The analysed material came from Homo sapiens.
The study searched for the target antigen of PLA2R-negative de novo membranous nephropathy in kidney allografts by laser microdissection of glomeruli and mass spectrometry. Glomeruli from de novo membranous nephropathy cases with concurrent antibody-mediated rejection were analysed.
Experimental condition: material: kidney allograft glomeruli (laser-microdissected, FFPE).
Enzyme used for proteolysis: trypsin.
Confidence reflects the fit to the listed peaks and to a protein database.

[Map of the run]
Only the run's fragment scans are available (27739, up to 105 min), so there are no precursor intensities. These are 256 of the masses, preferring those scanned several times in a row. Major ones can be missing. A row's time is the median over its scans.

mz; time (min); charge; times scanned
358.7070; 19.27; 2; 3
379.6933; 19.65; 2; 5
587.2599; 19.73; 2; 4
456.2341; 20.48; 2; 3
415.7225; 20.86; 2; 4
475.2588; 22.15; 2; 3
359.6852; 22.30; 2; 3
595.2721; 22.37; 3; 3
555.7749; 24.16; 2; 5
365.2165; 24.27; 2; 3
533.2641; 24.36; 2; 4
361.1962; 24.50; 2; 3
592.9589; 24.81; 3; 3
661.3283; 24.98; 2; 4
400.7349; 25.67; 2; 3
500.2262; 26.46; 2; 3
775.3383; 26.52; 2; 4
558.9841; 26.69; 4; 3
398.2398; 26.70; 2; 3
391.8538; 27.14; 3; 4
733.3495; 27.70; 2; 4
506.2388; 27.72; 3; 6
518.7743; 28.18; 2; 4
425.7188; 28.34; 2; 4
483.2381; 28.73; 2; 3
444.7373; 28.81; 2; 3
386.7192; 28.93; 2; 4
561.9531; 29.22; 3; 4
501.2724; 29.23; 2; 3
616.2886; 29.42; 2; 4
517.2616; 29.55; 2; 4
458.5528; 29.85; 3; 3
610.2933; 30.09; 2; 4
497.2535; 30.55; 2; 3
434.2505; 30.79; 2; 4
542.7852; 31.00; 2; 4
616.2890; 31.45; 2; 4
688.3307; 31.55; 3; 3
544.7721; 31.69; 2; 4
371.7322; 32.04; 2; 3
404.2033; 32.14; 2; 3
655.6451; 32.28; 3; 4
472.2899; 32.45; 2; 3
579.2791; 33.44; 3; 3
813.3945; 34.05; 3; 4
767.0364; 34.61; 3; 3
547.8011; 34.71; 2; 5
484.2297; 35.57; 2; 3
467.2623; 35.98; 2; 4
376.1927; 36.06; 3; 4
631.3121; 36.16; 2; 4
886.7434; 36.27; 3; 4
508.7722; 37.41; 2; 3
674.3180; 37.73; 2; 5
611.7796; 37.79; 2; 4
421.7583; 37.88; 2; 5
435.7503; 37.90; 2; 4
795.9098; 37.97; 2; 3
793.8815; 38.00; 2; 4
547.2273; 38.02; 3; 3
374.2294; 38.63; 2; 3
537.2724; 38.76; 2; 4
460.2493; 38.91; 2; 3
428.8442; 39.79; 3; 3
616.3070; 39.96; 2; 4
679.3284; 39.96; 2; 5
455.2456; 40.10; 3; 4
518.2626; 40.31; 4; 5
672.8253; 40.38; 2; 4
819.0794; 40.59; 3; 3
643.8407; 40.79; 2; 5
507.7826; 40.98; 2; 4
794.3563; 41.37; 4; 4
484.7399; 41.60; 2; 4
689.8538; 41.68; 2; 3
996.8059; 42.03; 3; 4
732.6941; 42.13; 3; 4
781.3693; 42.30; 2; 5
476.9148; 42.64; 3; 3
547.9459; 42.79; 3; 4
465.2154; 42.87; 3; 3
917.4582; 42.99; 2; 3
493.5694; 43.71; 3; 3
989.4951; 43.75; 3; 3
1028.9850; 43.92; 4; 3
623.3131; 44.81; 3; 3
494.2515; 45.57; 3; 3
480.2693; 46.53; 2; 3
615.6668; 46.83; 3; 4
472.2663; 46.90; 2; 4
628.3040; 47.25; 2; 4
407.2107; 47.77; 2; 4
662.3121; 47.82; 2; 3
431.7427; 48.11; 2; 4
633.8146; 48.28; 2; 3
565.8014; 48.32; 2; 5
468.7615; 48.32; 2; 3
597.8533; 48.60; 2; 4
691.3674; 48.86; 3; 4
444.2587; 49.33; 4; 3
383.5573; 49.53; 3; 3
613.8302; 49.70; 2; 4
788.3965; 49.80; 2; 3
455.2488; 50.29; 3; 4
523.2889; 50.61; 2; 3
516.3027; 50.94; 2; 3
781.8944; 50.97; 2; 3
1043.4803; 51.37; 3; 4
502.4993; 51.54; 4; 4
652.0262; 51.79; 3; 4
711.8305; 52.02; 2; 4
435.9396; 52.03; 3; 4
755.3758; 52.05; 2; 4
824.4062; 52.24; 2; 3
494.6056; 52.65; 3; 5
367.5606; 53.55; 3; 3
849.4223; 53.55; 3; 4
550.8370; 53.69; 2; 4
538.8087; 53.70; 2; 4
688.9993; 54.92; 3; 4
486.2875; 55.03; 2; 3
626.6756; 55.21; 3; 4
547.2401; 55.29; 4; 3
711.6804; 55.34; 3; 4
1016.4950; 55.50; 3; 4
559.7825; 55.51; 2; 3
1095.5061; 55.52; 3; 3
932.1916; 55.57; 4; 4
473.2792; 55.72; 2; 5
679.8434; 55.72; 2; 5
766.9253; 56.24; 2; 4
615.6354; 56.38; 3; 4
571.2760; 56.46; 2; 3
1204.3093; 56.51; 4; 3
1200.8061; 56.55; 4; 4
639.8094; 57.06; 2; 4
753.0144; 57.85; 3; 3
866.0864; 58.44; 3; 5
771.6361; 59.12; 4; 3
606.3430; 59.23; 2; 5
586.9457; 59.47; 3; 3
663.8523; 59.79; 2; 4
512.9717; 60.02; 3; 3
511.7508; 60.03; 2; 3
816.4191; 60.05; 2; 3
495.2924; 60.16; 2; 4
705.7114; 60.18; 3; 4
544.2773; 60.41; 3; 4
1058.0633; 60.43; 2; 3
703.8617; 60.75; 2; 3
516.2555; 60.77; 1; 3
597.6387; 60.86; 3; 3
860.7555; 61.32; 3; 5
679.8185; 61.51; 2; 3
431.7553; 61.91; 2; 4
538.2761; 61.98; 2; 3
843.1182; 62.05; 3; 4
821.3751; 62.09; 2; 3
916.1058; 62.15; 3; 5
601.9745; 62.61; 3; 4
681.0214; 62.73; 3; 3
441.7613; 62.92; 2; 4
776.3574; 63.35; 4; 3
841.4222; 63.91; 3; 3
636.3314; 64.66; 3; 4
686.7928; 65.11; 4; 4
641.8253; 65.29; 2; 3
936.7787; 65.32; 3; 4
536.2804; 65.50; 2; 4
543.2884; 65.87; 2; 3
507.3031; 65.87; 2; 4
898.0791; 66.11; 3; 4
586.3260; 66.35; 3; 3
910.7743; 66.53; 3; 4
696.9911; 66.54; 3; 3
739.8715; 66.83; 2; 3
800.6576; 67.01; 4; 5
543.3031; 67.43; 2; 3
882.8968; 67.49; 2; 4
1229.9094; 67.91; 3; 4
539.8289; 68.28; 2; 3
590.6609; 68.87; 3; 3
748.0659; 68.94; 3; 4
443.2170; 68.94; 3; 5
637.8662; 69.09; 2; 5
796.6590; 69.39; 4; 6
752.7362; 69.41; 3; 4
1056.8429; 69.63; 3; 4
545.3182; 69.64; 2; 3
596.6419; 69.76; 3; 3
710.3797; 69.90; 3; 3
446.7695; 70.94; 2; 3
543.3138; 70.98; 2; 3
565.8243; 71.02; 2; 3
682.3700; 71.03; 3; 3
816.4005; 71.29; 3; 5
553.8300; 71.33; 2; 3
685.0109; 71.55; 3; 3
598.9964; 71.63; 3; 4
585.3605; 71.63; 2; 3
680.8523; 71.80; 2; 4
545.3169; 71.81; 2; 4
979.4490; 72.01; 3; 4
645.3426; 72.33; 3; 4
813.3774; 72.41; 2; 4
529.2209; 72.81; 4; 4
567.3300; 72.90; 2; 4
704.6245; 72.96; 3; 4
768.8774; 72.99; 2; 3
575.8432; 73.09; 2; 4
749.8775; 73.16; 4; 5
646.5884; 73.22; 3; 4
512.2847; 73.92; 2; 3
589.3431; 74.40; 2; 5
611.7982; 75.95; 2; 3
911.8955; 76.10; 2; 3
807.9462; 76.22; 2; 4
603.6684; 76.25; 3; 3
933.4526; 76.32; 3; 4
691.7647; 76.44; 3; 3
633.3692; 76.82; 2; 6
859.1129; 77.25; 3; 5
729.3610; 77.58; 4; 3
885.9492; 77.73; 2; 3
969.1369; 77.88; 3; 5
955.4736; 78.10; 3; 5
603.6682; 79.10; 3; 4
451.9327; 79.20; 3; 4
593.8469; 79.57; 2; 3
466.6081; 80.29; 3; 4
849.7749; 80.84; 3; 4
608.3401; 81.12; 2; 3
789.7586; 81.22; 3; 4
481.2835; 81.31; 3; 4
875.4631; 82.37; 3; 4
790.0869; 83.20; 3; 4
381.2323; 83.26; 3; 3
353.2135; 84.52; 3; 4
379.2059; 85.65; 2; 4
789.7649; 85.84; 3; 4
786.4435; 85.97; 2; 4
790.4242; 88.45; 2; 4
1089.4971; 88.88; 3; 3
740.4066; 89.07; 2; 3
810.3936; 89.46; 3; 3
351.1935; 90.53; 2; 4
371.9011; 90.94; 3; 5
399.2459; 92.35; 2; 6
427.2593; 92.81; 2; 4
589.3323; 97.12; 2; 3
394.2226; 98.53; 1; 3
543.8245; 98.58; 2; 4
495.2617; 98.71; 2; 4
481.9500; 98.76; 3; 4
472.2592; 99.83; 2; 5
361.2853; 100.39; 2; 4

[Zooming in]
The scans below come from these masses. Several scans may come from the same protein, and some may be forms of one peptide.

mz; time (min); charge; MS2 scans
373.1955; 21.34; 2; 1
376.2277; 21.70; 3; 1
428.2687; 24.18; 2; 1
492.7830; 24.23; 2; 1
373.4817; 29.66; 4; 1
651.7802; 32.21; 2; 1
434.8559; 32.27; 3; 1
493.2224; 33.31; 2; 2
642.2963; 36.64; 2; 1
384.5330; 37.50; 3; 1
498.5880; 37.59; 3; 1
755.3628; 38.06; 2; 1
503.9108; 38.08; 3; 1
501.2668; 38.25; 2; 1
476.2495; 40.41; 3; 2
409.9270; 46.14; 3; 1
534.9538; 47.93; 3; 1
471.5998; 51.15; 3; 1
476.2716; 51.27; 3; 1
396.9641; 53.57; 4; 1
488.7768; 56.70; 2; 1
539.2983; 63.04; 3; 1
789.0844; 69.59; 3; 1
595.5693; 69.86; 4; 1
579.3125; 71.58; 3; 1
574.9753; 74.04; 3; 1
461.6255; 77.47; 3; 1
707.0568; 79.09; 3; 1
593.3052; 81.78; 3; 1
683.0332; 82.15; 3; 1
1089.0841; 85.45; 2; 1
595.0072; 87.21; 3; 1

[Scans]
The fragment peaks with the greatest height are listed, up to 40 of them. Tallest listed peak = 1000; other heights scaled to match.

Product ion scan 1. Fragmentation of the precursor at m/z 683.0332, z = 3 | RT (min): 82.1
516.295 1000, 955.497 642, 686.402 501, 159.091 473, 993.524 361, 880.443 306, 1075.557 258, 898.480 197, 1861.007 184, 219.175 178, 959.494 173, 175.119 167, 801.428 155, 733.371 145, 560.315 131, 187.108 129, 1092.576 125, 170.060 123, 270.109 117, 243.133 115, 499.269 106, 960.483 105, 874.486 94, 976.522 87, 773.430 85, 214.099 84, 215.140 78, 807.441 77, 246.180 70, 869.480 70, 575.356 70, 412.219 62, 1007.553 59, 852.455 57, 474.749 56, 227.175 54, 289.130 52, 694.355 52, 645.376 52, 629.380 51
Annotated peaks: y1 +R 175.119; y4 +PIM 516.295; y5 +I 629.380; y6 +G 686.402; y7 +D 801.428; y8 +P 898.480; y9 +G 955.497; y16 1861.007; b5 733.371; b6 +F 880.443; b7 +L 993.524; b8 +V 1092.576; y2-NH3 289.130; y4-NH3 499.269; b8-NH3 1075.557; GPD internal 270.109; imm(W) 159.091
Top candidate: WNFE[Methyl]K[Methyl]FLVGPDGIPIMR
Est. probability: 0.85

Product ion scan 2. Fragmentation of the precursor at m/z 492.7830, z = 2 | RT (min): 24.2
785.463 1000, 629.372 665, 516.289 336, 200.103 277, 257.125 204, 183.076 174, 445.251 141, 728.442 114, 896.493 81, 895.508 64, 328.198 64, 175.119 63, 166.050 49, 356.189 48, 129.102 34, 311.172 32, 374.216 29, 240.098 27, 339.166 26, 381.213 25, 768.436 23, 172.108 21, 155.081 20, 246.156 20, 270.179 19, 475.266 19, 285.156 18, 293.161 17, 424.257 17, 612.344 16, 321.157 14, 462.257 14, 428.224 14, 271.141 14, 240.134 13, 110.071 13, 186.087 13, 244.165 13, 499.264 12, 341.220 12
Annotated peaks: y1 +R 175.119; y2 +A 246.156; y3 +Q 374.216; y4 +A 445.251; y5 +A 516.289; y6 +L 629.372; y7 +V 728.442; y8 +G 785.463; b2 +AQ 200.103; b3 +G 257.125; b4 +V 356.189; y4-NH3 428.224; y5-NH3 499.264; y6-NH3 612.344; y8-NH3 768.436; y9-NH3 896.493; b2-NH3 183.076; b3-NH3 240.098; b4-NH3 339.166; a2 172.108; a4 328.198; QG internal 186.087; GVL internal 270.179; AAQ internal 271.141; QGV internal 285.156; GVLA internal 341.220
Top candidate: AQGVLAAQAR
Est. probability: 0.99

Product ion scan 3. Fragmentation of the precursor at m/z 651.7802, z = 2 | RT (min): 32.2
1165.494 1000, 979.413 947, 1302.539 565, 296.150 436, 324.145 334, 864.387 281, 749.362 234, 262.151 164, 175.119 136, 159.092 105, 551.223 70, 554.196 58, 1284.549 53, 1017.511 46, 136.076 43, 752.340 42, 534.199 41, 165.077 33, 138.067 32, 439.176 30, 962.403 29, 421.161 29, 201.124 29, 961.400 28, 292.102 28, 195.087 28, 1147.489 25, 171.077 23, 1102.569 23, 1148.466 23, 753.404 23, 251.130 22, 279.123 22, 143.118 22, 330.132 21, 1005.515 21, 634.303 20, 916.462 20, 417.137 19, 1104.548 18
Annotated peaks: y1 +R 175.119; y2 +S 262.151; y4 +C[Carbamidomethyl]E 551.223; y6 +VV 749.362; y7 +D 864.387; y8 +D 979.413; y9 +W 1165.494; b2 +HW 324.145; b3 +D 439.176; b4 +D 554.196; b6 +VV 752.340; y4-NH3 534.199; y8-H2O 961.400; y9-H2O 1147.489; y9-NH3 1148.466; b3-H2O 421.161; a2 296.150; DDV internal 330.132; WDD internal 417.137; imm(W) 159.092; y8-H2O isotope 962.403
Top candidate: HWDDVVC[Carbamidomethyl]ESR
Est. probability: 0.99

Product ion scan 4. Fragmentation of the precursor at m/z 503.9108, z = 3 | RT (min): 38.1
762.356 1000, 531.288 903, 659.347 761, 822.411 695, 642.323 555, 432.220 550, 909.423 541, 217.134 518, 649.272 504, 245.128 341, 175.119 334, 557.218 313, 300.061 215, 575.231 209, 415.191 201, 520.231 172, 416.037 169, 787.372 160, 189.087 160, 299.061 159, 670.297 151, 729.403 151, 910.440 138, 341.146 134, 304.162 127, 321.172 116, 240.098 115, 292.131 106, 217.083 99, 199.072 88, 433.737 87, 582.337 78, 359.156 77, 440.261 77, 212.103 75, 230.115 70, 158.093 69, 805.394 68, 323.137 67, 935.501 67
Annotated peaks: y1 +R 175.119; y2 +E 304.162; y3 +Q 432.220; y4 +V 531.288; y5 +Q 659.347; y6 +Y 822.411; y7 +L 935.501; b2 +DT 217.083; b5 +EQT 575.231; y1-NH3 158.093; y3-NH3 415.191; y5-NH3 642.323; y5-H2O++ 321.172; b2-H2O 199.072; b5-H2O 557.218; a2 189.087; QT-H2O internal 212.103; QT internal 230.115; YQ internal 292.131; TEQ-H2O internal 341.146; TEQ internal 359.156
Top candidate: DTEQTLYQVQER
Est. probability: 0.99

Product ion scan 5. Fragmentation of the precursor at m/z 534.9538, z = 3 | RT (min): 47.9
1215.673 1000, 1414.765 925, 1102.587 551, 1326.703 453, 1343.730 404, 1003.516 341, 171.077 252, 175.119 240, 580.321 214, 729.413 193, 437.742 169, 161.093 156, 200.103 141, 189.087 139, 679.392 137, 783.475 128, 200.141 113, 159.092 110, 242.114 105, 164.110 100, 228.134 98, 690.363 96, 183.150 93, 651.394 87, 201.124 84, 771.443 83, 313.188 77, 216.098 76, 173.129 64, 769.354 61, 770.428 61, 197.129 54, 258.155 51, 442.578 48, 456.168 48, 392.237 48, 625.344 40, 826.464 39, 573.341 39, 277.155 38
Annotated peaks: y1 +R 175.119; y7++ 437.742; y8 +E 1003.516; y9 +V 1102.587; y10 +L 1215.673; y11 +Q 1343.730; y12 +A 1414.765; b2 +ST 189.087; y11-NH3 1326.703; b2-H2O 171.077; b3-H2O 242.114; a2 161.093; AQ internal 200.103; AQL internal 313.188
Top candidate: STAQLVEATEELRR
Est. probability: 0.99

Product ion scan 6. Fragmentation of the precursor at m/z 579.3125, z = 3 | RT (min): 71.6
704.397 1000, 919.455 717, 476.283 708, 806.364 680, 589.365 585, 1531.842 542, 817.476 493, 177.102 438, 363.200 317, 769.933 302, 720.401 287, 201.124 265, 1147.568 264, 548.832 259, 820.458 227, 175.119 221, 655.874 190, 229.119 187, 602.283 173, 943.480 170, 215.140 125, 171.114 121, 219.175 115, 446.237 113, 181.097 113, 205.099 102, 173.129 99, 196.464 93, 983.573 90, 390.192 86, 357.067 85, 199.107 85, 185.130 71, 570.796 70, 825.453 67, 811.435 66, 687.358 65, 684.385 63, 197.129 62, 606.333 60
Annotated peaks: nothing assigned
Top candidate: no peptide assigned

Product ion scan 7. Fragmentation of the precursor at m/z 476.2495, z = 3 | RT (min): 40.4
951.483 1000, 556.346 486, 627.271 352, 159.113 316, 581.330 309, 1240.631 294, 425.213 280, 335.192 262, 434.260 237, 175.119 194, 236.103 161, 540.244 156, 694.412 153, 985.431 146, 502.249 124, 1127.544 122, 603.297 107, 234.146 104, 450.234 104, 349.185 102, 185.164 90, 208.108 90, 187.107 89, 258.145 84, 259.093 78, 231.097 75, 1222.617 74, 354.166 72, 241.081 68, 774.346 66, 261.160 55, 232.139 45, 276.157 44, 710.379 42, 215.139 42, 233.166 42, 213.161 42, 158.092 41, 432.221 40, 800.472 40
Annotated peaks: y1 +R 175.119; y3 +SY 425.213; y4 +D 540.244; y5 +S 627.271; y6 +F 774.346; y9 +GGP 985.431; y10 +K[Methyl] 1127.544; y11 +L 1240.631; b2 +SV 187.107; b6 556.346; b8 +PF 800.472; y1-NH3 158.092; y11-H2O 1222.617; a2 159.113; VL-CO internal 185.164; VL internal 213.161
Top candidate: SVLK[Methyl]GGPFSDSYR
Est. probability: 0.90

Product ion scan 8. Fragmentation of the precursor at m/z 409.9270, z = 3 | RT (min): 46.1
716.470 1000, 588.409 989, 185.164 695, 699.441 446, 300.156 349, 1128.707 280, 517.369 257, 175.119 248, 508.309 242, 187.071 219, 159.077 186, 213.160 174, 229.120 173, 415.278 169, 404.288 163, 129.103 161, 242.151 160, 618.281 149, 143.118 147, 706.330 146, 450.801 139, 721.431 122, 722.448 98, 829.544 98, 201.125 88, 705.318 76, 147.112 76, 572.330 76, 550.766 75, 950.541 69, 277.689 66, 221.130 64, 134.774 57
Annotated peaks: y1 +K 147.112; y3 +K[Dimethyl]T 404.288; y4 +I 517.369; y5 +A 588.409; y6 +Q 716.470; y7 +L 829.544; y7++ 415.278; y8++ +A 450.801; y9++ +D 508.309; y10 +L 1128.707; b2 +VL 213.160; y1-H2O 129.103; y6-NH3 699.441; a2 185.164; DA-CO internal 159.077; DA internal 187.071; LD-CO internal 201.125; LD internal 229.120; LQ internal 242.151; LDA internal 300.156
Top candidate: VLDALQAIK[Dimethyl]TK
Est. probability: 0.85

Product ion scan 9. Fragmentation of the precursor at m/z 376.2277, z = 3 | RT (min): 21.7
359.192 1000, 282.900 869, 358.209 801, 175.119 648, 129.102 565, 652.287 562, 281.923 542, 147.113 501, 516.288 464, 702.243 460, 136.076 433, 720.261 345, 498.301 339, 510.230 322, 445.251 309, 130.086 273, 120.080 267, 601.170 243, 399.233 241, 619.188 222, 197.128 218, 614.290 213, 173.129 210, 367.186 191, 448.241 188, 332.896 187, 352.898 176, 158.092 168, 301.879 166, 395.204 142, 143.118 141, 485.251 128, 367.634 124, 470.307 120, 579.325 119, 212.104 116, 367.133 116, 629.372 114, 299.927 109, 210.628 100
Compared with scan 2, this peptide measures about 142.11 Da heavier. The peaks in common include that scan's y1, y4, y5 and y6. Shifted by that mass: that scan's b3 to 399.233 (b4 here), b4 to 498.301 (b5 here).
Annotated peaks: y1 +R 175.119; y4 +AQA 445.251; y5 +A 516.288; y6 +L 629.372; b4 399.233; b5 +V 498.301; y1-NH3 158.092; b2-NH3 197.128; a5 470.307
Top candidate: K[Methyl]AQGVLAAQAR
Est. probability: 0.80

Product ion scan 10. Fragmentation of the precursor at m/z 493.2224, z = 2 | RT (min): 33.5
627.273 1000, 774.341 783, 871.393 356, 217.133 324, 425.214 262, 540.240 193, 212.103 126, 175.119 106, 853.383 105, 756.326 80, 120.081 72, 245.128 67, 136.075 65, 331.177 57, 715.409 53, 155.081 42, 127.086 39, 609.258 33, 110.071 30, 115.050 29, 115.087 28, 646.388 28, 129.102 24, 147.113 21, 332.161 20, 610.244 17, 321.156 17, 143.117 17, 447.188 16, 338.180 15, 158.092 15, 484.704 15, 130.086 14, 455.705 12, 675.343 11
Relative to scan 7, the neutral mass is about 441.30 Da lighter. Recurring here: scan 7's y1, y3, y4, y5 and y6. Moved by the same mass: that scan's b6 to 115.050 (b2 here).
Annotated peaks: y1 +R 175.119; y2 +Y 338.180; y3 +S 425.214; y4 +D 540.240; y5 +S 627.273; y6 +F 774.341; y7 +P 871.393; b2 +GG 115.050; b3 +P 212.103; y1-NH3 158.092; y2-NH3 321.156; y5-H2O 609.258; y5-NH3 610.244; y6-H2O 756.326; y7-H2O 853.383; y8-H2O++ 455.705; prec-NH3++ 484.704; GP-CO internal 127.086; GP internal 155.081; PF-CO internal 217.133; PF internal 245.128; PFS internal 332.161; PFSD internal 447.188; imm(F) 120.081; imm(Y) 136.075
Top candidate: GGPFSDSYR
Est. probability: 0.99

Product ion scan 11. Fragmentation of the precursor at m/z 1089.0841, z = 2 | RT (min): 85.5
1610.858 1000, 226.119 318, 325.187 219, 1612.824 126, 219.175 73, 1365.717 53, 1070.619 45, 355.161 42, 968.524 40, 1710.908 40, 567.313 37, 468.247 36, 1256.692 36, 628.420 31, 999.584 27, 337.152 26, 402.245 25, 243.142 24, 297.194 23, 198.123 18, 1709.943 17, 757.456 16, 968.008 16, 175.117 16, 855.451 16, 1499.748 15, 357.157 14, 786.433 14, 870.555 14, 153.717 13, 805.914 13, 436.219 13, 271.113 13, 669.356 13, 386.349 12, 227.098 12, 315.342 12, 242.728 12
Annotated peaks: y1 +R 175.117; y3 +VQ 402.245; y5 +LI 628.420; y6 +E 757.456; y7 +L 870.555; y8 +E 999.584; y9 +A 1070.619; y10 +W 1256.692; y13 +PEQ 1610.858; y14 +V 1709.943; y14++ 855.451; y16++ +PQ 968.008; b4 468.247; b5 +V 567.313; PQ-CO internal 198.123; PQ internal 226.119; PQV internal 325.187; EPQ-H2O internal 337.152; EPQ internal 355.161
Top candidate: LEPQVPEQWAELELIVQR
Est. probability: 0.99

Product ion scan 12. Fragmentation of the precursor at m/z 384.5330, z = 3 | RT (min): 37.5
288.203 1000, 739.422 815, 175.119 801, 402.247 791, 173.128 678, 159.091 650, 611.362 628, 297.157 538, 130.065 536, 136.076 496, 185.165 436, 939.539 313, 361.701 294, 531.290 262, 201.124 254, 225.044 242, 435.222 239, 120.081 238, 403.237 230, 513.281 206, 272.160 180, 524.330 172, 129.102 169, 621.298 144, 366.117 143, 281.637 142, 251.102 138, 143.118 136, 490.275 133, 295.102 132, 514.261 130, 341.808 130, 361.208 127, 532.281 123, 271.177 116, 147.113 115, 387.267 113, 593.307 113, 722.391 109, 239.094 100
Annotated peaks: y1 +R 175.119; y2 +L 288.203; y3 +N 402.247; y4 +E 531.290; b2 +K[Methyl]E 272.160; b3 +Y 435.222; b4 +W 621.298; y2-NH3 271.177; y4-H2O 513.281; y4-NH3 514.261; a4 593.307; imm(Y) 136.076; imm(W) 159.091
Top candidate: K[Methyl]EYWENLR
Est. probability: 0.75
Runners-up: KE[Methyl]YWENLR (0.15)
These differ only in where the modification sits.

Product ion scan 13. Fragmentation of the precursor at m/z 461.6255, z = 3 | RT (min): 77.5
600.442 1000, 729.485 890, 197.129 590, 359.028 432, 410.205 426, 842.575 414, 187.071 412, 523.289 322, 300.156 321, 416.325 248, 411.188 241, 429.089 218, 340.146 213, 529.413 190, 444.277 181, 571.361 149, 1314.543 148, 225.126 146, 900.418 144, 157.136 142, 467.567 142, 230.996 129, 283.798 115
Annotated peaks: y3 +K[Dimethyl]LK 416.325; y4 +L 529.413; y5 +A 600.442; y6 +E 729.485; y7 +L 842.575; y10++ +DAL 571.361; b2-NH3 225.126; b3-NH3 340.146; b4-H2O 410.205; b4-NH3 411.188; b5-H2O 523.289; DA internal 187.071; LDA internal 300.156
Top candidate: QLDALLEALK[Dimethyl]LK
Est. probability: 0.80
Runners-up: QLDALLEALKLK[Dimethyl] (0.10)
These differ only in where the modification sits.

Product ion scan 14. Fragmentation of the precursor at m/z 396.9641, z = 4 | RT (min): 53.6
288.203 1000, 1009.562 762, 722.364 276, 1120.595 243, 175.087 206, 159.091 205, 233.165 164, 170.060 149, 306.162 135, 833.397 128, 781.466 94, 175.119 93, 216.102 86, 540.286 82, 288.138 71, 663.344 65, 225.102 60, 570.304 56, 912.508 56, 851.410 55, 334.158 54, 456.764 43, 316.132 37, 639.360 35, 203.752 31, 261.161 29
Annotated peaks: y1 +R 175.119; y2 +I 288.203; y4 +HD 540.286; y5 +V 639.360; y6 +K[Methyl] 781.466; y7 +M 912.508; y7++ 456.764; y8 +P 1009.562; b2 +LF 261.161; y9-H2O 1120.595; a2 233.165; WE internal 316.132; PMK[Methyl]VHD internal 722.364; imm(W) 159.091
Top candidate: LFWEPMK[Methyl]VHDIR
Est. probability: 0.90

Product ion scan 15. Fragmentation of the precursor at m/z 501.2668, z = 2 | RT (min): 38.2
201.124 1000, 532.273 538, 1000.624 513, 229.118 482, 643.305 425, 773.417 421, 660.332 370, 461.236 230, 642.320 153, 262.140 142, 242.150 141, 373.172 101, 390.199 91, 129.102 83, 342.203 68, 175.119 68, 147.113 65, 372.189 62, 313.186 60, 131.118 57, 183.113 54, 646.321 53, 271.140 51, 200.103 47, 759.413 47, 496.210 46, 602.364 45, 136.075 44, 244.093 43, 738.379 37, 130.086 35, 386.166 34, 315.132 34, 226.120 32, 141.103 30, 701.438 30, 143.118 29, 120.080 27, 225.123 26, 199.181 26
Annotated peaks: y1 +K 147.113; y2 +D 262.140; y3 +Q 390.199; y4 +A 461.236; y5 +A 532.273; y6 +Q 660.332; y7 +L 773.417; b2 +DL 229.118; b3 +L 342.203; y1-H2O 129.102; y1-NH3 130.086; y3-H2O 372.189; y3-NH3 373.172; y6-H2O 642.320; y6-NH3 643.305; a2 201.124; QA internal 200.103; LQ internal 242.150; QD internal 244.093; QAA internal 271.140; LQA internal 313.186; AQD internal 315.132; AAQD internal 386.166
Top candidate: DLLQAAQDK
Est. probability: 0.99

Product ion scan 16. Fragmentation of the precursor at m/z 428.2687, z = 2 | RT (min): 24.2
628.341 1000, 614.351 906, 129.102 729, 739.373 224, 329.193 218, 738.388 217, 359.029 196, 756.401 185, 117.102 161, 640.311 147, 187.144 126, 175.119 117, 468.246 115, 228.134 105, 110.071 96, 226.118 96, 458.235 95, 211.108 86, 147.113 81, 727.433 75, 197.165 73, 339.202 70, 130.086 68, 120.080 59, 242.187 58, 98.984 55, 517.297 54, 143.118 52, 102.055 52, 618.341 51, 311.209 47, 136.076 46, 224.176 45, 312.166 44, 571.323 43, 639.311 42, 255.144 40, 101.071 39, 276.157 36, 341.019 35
Annotated peaks: y1 +K 147.113; y2 +E 276.157; y5 +LPQ 614.351; y6 +L 727.433; b2 +KL 242.187; y1-H2O 129.102; y1-NH3 130.086; b2-H2O 224.176; LPQ internal 339.202; LPQE internal 468.246; imm(Q) 101.071; imm(E) 102.055
Top candidate: KLLPQEK
Est. probability: 0.85
Likely also present: VQGLEGPR (2+), giving y1 175.119; b2 228.134; y3 329.193; y4 458.235; y5 571.323; y6 628.341; y7 756.401

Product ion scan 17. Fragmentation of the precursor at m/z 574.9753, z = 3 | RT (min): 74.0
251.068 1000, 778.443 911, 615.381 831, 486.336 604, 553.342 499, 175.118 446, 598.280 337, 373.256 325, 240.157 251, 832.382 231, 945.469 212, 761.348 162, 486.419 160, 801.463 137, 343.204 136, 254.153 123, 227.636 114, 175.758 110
Annotated peaks: y1 +R 175.118; y3 +VV 373.256; y4 +L 486.336; y5 +E 615.381; y6 +Y 778.443; b4 598.280; b5 +Y 761.348; b6 +A 832.382; b7 +L 945.469
Top candidate: EK[Methyl]YYYALYELVVR
Est. probability: 0.70
Runners-up: E[Methyl]KYYYALYELVVR (0.15)
These differ only in where the modification sits.

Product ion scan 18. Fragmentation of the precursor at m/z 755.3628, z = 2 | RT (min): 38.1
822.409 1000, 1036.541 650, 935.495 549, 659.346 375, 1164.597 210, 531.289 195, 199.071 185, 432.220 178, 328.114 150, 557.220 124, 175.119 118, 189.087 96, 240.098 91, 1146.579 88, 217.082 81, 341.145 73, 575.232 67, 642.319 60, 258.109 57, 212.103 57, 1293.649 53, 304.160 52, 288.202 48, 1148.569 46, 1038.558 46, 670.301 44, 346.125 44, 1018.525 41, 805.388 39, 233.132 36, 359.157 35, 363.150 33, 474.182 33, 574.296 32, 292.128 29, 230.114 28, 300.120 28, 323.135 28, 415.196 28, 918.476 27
The same neutral mass as scan 4, in a different charge state and at about the same time. Shared peaks include scan 4's b5, y1, y2, y3, y4, y5, y6 and y7.
Annotated peaks: y1 +R 175.119; y2 +E 304.160; y3 +Q 432.220; y4 +V 531.289; y5 +Q 659.346; y6 +Y 822.409; y7 +L 935.495; y8 +T 1036.541; y9 +Q 1164.597; y10 +E 1293.649; b2 +DT 217.082; b3 +E 346.125; b4 +Q 474.182; b5 +T 575.232; y3-NH3 415.196; y5-NH3 642.319; y6-NH3 805.388; y7-NH3 918.476; y8-H2O 1018.525; y9-NH3++ 574.296; b2-H2O 199.071; b3-H2O 328.114; b5-H2O 557.220; b6-H2O 670.301; a2 189.087; QT-H2O internal 212.103; QT internal 230.114; EQ-H2O internal 240.098; EQ internal 258.109; YQ internal 292.128; TEQ-H2O internal 341.145; TEQ internal 359.157
Top candidate: DTEQTLYQVQER
Est. probability: 0.99

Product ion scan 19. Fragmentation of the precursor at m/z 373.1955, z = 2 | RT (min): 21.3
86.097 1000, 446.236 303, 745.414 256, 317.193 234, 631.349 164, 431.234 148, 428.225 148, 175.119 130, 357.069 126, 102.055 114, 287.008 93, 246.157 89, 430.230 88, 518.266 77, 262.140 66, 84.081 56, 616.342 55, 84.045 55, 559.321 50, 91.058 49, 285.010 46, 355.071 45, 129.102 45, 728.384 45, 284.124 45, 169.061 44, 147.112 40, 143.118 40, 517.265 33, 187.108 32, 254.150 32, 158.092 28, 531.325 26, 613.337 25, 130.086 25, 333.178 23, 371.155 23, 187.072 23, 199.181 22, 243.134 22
Annotated peaks: y1 +R 175.119; y2 +A 246.157; y3 +A 317.193; y4 +E 446.236; y5 +L 559.321; y6 +G 616.342; b2 +EG 187.072; y1-NH3 158.092; y4-H2O 428.225; b2-H2O 169.061; a1 102.055; LE internal 243.134; imm(E-H2O) 84.045; imm(L/I) 86.097
Top candidate: EGLEAAR
Est. probability: 0.99

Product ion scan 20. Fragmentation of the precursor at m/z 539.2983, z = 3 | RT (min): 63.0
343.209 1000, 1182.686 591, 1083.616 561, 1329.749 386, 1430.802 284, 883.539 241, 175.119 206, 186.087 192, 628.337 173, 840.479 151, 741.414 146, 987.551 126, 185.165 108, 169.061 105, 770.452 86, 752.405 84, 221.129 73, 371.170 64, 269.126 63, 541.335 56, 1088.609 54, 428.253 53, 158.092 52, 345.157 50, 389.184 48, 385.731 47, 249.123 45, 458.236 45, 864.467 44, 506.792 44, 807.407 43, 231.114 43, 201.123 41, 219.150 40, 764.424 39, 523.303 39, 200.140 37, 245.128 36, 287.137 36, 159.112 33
Annotated peaks: y1 +R 175.119; y3 +PA 343.209; y4 +D 458.236; y6 +GL 628.337; y7 +K[Methyl] 770.452; y7++ 385.731; y8 +L 883.539; y9++ +E 506.792; y10 +A 1083.616; y11 +V 1182.686; y12 +F 1329.749; y13 +T 1430.802; b2 +AN 186.087; b3 +T 287.137; b2-NH3 169.061; b3-H2O 269.126; a2 158.092; K[Methyl]G internal 200.140; TF-CO internal 221.129; TF-H2O internal 231.114; TF internal 249.123; K[Methyl]GLD internal 428.253
Top candidate: ANTFVAELK[Methyl]GLDPAR
Est. probability: 0.90

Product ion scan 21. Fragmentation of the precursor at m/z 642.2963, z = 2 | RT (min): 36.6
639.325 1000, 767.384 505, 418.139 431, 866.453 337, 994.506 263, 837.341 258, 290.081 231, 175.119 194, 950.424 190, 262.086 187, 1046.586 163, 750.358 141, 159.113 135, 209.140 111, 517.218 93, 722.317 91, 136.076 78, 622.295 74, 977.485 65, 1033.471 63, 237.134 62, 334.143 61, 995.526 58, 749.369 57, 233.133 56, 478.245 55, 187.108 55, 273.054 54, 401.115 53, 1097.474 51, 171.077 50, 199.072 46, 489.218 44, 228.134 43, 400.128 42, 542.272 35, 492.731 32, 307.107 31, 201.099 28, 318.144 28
Annotated peaks: y1 +R 175.119; y4 +GYF 542.272; y5 +P 639.325; y6 +Q 767.384; y7 +V 866.453; y8 +Q 994.506; b2 +C[Carbamidomethyl]E 290.081; b3 +Q 418.139; y5-NH3 622.295; y6-NH3 750.358; y8-NH3 977.485; b3-H2O 400.128; b3-NH3 401.115; a2 262.086; QV internal 228.134; PGY internal 318.144; imm(Y) 136.076
Top candidate: C[Carbamidomethyl]EQVQPGYFR
Est. probability: 0.99

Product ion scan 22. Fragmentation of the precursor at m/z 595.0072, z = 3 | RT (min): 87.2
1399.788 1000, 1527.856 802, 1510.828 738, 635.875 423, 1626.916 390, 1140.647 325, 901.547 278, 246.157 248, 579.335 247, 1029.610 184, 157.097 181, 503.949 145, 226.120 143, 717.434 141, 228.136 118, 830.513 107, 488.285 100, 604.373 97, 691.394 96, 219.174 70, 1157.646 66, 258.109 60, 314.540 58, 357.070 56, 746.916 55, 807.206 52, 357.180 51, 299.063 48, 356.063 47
Annotated peaks: y2 +AR 246.157; y4 +LE 488.285; y6 +SK[Methyl] 717.434; y7 +I 830.513; y8 +A 901.547; y9 +Q 1029.610; y10 +Q 1157.646; y10++ 579.335; y11++ +L 635.875; y12 +E 1399.788; y13 +Q 1527.856; y14 +V 1626.916; b2 +GV 157.097; y10-NH3 1140.647; y12-H2O++ 691.394; y13-NH3 1510.828; VQ internal 228.136; QE internal 258.109; VQE internal 357.180
Top candidate: GVVQELQQAISK[Methyl]LEAR
Est. probability: 0.85

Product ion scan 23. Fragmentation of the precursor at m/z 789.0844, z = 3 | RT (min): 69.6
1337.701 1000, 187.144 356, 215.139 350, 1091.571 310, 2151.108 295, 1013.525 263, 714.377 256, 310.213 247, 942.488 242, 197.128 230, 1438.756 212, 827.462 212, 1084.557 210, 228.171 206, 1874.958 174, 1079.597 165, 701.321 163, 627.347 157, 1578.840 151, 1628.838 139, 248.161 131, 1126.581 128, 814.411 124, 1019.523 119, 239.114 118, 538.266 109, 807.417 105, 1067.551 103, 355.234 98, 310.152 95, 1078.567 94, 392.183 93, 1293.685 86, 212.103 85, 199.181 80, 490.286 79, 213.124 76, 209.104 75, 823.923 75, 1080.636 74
Annotated peaks: y2 +TK 248.161; y4 +IE 490.286; y5 +H 627.347; y6 +S 714.377; y7 +L 827.462; y8 +D 942.488; y9 +A 1013.525; y10 +A 1084.557; y13 +PGV 1337.701; y14 +T 1438.756; y16++ +AH 823.923; y18 +DI 1874.958; y19++ +Y 1019.523; y20 +L 2151.108; y21++ +T 1126.581; b2 +LT 215.139; y16-H2O 1628.838; b2-H2O 197.128; b3-H2O 310.213; a2 187.144; AH internal 209.104; HT internal 239.114; AHT internal 310.152; LYD internal 392.183
Top candidate: LTLYDIAHTPGVAADLSHIETK
Est. probability: 0.99

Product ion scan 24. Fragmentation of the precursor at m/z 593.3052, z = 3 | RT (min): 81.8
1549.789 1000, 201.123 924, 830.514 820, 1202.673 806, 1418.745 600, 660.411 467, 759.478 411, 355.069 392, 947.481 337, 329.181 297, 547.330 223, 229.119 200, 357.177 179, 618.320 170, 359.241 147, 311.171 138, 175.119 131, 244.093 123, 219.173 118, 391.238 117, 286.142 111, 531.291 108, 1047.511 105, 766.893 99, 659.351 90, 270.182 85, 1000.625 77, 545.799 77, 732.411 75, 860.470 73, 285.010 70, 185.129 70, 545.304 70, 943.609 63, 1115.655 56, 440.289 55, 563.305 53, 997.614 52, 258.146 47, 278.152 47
Annotated peaks: y1 +R 175.119; y3 +LA 359.241; y5 +GD 531.291; y6 +S 618.320; y9 +SEI 947.481; y10++ +K[Methyl] 545.304; y11 +L 1202.673; y12++ +D 659.351; y13 +T 1418.745; y14 +M 1549.789; b2 +DL 229.119; b9 1047.511; b14++ 766.893; a2 201.123; LA internal 185.129; ISG internal 258.146; GDL internal 286.142; GDLA internal 357.177
Top candidate: DLMTDLK[Methyl]SEISGDLAR
Est. probability: 0.85

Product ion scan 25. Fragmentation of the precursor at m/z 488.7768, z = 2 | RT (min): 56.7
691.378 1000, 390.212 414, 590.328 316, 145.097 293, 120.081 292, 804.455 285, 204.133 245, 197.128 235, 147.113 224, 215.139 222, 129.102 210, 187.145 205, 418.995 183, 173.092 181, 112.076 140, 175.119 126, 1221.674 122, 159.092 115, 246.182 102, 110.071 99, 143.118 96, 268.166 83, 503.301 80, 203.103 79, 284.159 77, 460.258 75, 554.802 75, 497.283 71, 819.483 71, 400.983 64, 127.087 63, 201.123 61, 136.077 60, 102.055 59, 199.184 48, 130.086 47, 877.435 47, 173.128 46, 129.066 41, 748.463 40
Annotated peaks: y1 +K 147.113; y2 +G 204.133; y3 +W 390.212; y4 +L 503.301; y5 +S 590.328; y6 +T 691.378; y7 +I 804.455; b2 +AT 173.092; y1-H2O 129.102; y1-NH3 130.086; b3-H2O 268.166; a2 145.097; SL-CO internal 173.128; TI-CO internal 187.145; TI-H2O internal 197.128; SL internal 201.123; TI internal 215.139; imm(W) 159.092
Top candidate: ATITSLWGK
Est. probability: 0.99

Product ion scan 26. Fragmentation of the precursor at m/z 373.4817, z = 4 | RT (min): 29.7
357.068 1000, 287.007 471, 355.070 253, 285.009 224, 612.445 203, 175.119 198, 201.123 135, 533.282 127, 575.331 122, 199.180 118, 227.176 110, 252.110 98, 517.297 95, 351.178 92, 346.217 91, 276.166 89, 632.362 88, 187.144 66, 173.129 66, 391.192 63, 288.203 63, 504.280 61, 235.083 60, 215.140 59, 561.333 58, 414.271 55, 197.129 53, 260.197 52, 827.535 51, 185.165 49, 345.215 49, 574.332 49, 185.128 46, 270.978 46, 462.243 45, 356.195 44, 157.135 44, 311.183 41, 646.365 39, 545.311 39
Annotated peaks: y5 612.445; y7 +SQ 827.535; y7++ 414.271; b3 +VNH 351.178; b5-H2O 533.282; b6-H2O 646.365
Top candidate: VNHVTLSQPK[Dimethyl]IVK
Est. probability: 0.30
Runners-up: VNHVTLSQPKIVK[Dimethyl] (0.10)
These differ only in where the modification sits.

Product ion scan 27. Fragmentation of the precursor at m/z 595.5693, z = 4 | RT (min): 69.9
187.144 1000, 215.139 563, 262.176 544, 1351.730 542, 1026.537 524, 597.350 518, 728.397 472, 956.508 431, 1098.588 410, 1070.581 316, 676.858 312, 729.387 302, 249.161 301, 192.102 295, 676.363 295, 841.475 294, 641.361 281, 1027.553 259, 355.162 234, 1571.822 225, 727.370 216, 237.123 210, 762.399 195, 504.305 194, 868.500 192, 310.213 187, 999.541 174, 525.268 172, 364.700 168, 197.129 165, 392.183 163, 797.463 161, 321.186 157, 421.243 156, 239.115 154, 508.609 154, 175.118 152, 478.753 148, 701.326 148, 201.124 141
Annotated peaks: y2 +TK[Methyl] 262.176; y4 +IE 504.305; y5 +H 641.361; y5++ 321.186; y6 +S 728.397; y6++ 364.700; y7 +L 841.475; y7++ 421.243; y8 +D 956.508; y8++ 478.753; y9 +A 1027.553; y10 +A 1098.588; y13 +PGV 1351.730; y13++ 676.363; y19++ 1026.537; b2 +LT 215.139; b13++ 676.858; y15-H2O 1571.822; b2-H2O 197.129; b3-H2O 310.213; a2 187.144; LS internal 201.124; HT internal 239.115; LYD internal 392.183
Top candidate: LTLYDIAHTPGVAADLSHIETK[Methyl]
Est. probability: 0.35

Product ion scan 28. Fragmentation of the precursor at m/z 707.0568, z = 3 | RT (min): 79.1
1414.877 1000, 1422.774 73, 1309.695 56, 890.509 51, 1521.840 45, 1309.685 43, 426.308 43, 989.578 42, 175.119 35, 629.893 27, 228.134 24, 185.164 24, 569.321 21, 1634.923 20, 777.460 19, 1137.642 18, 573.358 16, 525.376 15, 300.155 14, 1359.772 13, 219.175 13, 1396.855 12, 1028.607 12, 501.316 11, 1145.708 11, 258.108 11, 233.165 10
Annotated peaks: y1 +R 175.119; y6 777.460; y10 1137.642; y10++ 569.321; y12 +GD 1309.685; y13 +I 1422.774; y14 +V 1521.840; y15 +I 1634.923; b2 +LN 228.134
Top candidate: LNAGEIVIGDGGFVFALEK[Methyl]R
Est. probability: 0.30
Runners-up: LNAGEIVIGDGGFVFALE[Methyl]KR (0.05)
These differ only in where the modification sits.

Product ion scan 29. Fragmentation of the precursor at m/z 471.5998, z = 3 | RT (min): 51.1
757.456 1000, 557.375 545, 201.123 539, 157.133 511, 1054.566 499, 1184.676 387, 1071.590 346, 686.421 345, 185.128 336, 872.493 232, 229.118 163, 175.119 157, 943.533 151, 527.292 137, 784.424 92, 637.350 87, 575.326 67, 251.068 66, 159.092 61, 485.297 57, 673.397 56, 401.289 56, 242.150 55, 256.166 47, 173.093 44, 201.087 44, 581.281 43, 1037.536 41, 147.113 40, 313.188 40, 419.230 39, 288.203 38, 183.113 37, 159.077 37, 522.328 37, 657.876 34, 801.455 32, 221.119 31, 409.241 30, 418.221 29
Against scan 15, this peptide measures about 411.26 Da heavier. The peaks in common include that scan's b2. Moved by the same mass: that scan's y2 to 673.397 (y5 here), y3 to 801.455 (y6 here), y4 to 872.493 (y7 here), y5 to 943.533 (y8 here), y6 to 1071.590 (y9 here).
Annotated peaks: y1 +R 175.119; y5 673.397; y6 +Q 801.455; y7 +A 872.493; y8 +A 943.533; y9 +Q 1071.590; y10 +L 1184.676; b2 +DL 229.118; y6-NH3 784.424; y9-NH3 1054.566; y9-H2O++ 527.292; a2 201.123; LQ internal 242.150; LQA internal 313.188
Top candidate: DLLQAAQDK[Methyl]LQR
Est. probability: 0.75
Runners-up: DLLQAAQD[Methyl]KLQR (0.10)
These differ only in where the modification sits.

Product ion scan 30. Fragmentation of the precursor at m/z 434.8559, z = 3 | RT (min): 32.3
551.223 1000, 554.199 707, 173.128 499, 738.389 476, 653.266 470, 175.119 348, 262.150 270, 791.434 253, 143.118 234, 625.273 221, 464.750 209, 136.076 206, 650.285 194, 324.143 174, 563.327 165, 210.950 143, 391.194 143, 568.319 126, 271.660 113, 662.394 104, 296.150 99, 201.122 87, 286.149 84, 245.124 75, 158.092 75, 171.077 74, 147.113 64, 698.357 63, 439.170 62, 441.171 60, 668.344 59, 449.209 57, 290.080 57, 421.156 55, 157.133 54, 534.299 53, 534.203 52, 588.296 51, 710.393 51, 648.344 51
Same neutral mass as scan 3, in a different charge state and at about the same time. The peaks in common include scan 3's b2, b3, b4, y1, y2 and y4.
Annotated peaks: y1 +R 175.119; y2 +S 262.150; y3 +E 391.194; y4 +C[Carbamidomethyl] 551.223; y5 +V 650.285; b2 +HW 324.143; b3 +D 439.170; b4 +D 554.199; b5 +V 653.266; y1-NH3 158.092; y2-NH3 245.124; y4-NH3 534.203; b3-H2O 421.156; a2 296.150; a5 625.273; C[Carbamidomethyl]E internal 290.080
Top candidate: HWDDVVC[Carbamidomethyl]ESR
Est. probability: 0.99

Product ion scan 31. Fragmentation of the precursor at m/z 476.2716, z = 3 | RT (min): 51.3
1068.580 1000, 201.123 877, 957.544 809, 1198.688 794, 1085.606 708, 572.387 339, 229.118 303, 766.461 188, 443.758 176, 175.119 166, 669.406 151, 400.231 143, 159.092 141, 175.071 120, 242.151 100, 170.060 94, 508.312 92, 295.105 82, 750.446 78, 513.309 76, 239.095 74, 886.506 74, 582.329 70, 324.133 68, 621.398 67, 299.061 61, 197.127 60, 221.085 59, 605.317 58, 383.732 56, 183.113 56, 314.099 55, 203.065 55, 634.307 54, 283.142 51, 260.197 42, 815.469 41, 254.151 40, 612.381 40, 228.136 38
Against scan 15, this peptide measures about 425.27 Da heavier. Shared peaks include that scan's b2. Moved by the same mass: scan 15's y1 to 572.387 (y4 here), y3 to 815.469 (y6 here), y4 to 886.506 (y7 here), y5 to 957.544 (y8 here), y6 to 1085.606 (y9 here).
Annotated peaks: y1 +R 175.119; y4 +K[Dimethyl]LQ 572.387; y6 +QD 815.469; y7 +A 886.506; y7++ 443.758; y8 +A 957.544; y9 +Q 1085.606; y10 +L 1198.688; y10+++ 400.231; b2 +DL 229.118; y5-H2O 669.406; y9-NH3 1068.580; a2 201.123; LQ internal 242.151
Top candidate: DLLQAAQDK[Dimethyl]LQR
Est. probability: 0.85

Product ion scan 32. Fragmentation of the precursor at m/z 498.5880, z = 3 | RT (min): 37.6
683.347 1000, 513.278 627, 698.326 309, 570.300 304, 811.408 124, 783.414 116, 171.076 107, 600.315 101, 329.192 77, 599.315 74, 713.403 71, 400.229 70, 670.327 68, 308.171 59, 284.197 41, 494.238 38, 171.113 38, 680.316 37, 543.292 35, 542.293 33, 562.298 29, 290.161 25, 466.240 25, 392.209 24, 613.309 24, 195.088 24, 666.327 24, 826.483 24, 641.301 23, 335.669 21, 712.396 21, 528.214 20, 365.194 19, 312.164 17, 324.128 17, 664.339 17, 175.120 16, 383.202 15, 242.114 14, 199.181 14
Annotated peaks: nothing assigned
Top candidate: unassigned

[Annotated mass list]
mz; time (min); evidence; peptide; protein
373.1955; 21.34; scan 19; EGLEAAR; BHMT
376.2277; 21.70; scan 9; K[Methyl]AQGVLAAQAR (uncertain); LAMB2, if the peptide is right
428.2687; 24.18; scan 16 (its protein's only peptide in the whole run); KLLPQEK; PTPN3 (rests on one peptide)
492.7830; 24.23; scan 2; AQGVLAAQAR; LAMB2
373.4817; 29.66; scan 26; VNHVTLSQPK[Dimethyl]IVK (only a guess); B2M, if the peptide is right
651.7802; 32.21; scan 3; HWDDVVC[Carbamidomethyl]ESR; LAMB2
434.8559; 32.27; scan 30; HWDDVVC[Carbamidomethyl]ESR; LAMB2
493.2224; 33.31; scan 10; GGPFSDSYR; CA1
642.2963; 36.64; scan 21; C[Carbamidomethyl]EQVQPGYFR; LAMB2
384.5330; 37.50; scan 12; K[Methyl]EYWENLR (site uncertain); BHMT
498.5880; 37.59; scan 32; unlabelled; -
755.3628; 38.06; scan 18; DTEQTLYQVQER; LAMB2
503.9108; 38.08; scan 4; DTEQTLYQVQER; LAMB2
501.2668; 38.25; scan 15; DLLQAAQDK; LAMB2
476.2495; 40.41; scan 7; SVLK[Methyl]GGPFSDSYR; CA1
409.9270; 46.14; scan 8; VLDALQAIK[Dimethyl]TK; CA1
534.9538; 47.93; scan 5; STAQLVEATEELRR; LAMB2
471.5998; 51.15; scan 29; DLLQAAQDK[Methyl]LQR (site uncertain); LAMB2
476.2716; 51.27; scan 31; DLLQAAQDK[Dimethyl]LQR; LAMB2
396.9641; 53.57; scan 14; LFWEPMK[Methyl]VHDIR; GPX3 (or a close relative)
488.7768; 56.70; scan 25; ATITSLWGK; HBG2 (or a close relative)
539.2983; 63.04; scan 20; ANTFVAELK[Methyl]GLDPAR; MDH2
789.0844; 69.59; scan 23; LTLYDIAHTPGVAADLSHIETK; MDH2
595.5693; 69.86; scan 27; LTLYDIAHTPGVAADLSHIETK[Methyl] (only a guess); MDH2, if the peptide is right
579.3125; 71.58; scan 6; unlabelled; -
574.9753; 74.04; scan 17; EK[Methyl]YYYALYELVVR (site uncertain); LAMB2
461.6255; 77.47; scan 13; QLDALLEALK[Dimethyl]LK (site uncertain); LAMB2
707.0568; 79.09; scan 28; LNAGEIVIGDGGFVFALEK[Methyl]R (only a guess); BHMT, if the peptide is right
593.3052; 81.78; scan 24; DLMTDLK[Methyl]SEISGDLAR; ANXA6
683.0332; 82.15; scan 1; WNFE[Methyl]K[Methyl]FLVGPDGIPIMR; GPX3
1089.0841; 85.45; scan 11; LEPQVPEQWAELELIVQR; LAMB2
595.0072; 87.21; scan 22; GVVQELQQAISK[Methyl]LEAR; EEF1D

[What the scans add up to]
- Scans 1 and 14: 2 peptides of Glutathione peroxidase 3 (GPX3, P22352). These scans cover residues 169-197 of its 226 residues. 1 of the peptides could also come from a close relative.
- Scans 2, 3, 4, 5, 11, 13, 15, 17, 18, 21, 29, 30 and 31: 10 peptides of Laminin subunit beta-2 (LAMB2, P55268). These scans cover residues 196-205, 268-280, 552-561, 627-644, 1254-1267, 1634-1645, 1662-1673, 1721-1730 and 1740-1751 of its 1798 residues. Scan 9 may belong here too.
- Scans 7, 8 and 10: 3 peptides of Carbonic anhydrase 1 (CA1, P00915). These scans cover residues 78-90 and 161-171 of its 261 residues.
- Scans 12 and 19: 2 peptides of Betaine--homocysteine S-methyltransferase 1 (BHMT, Q93088). These scans cover residues 233-239 and 349-356 of its 406 residues. Scan 28 may belong here too.
- Scans 20 and 23: 2 peptides of Malate dehydrogenase, mitochondrial (MDH2, P40926). These scans cover residues 53-74 and 177-191 of its 338 residues. Scan 27 may belong here too.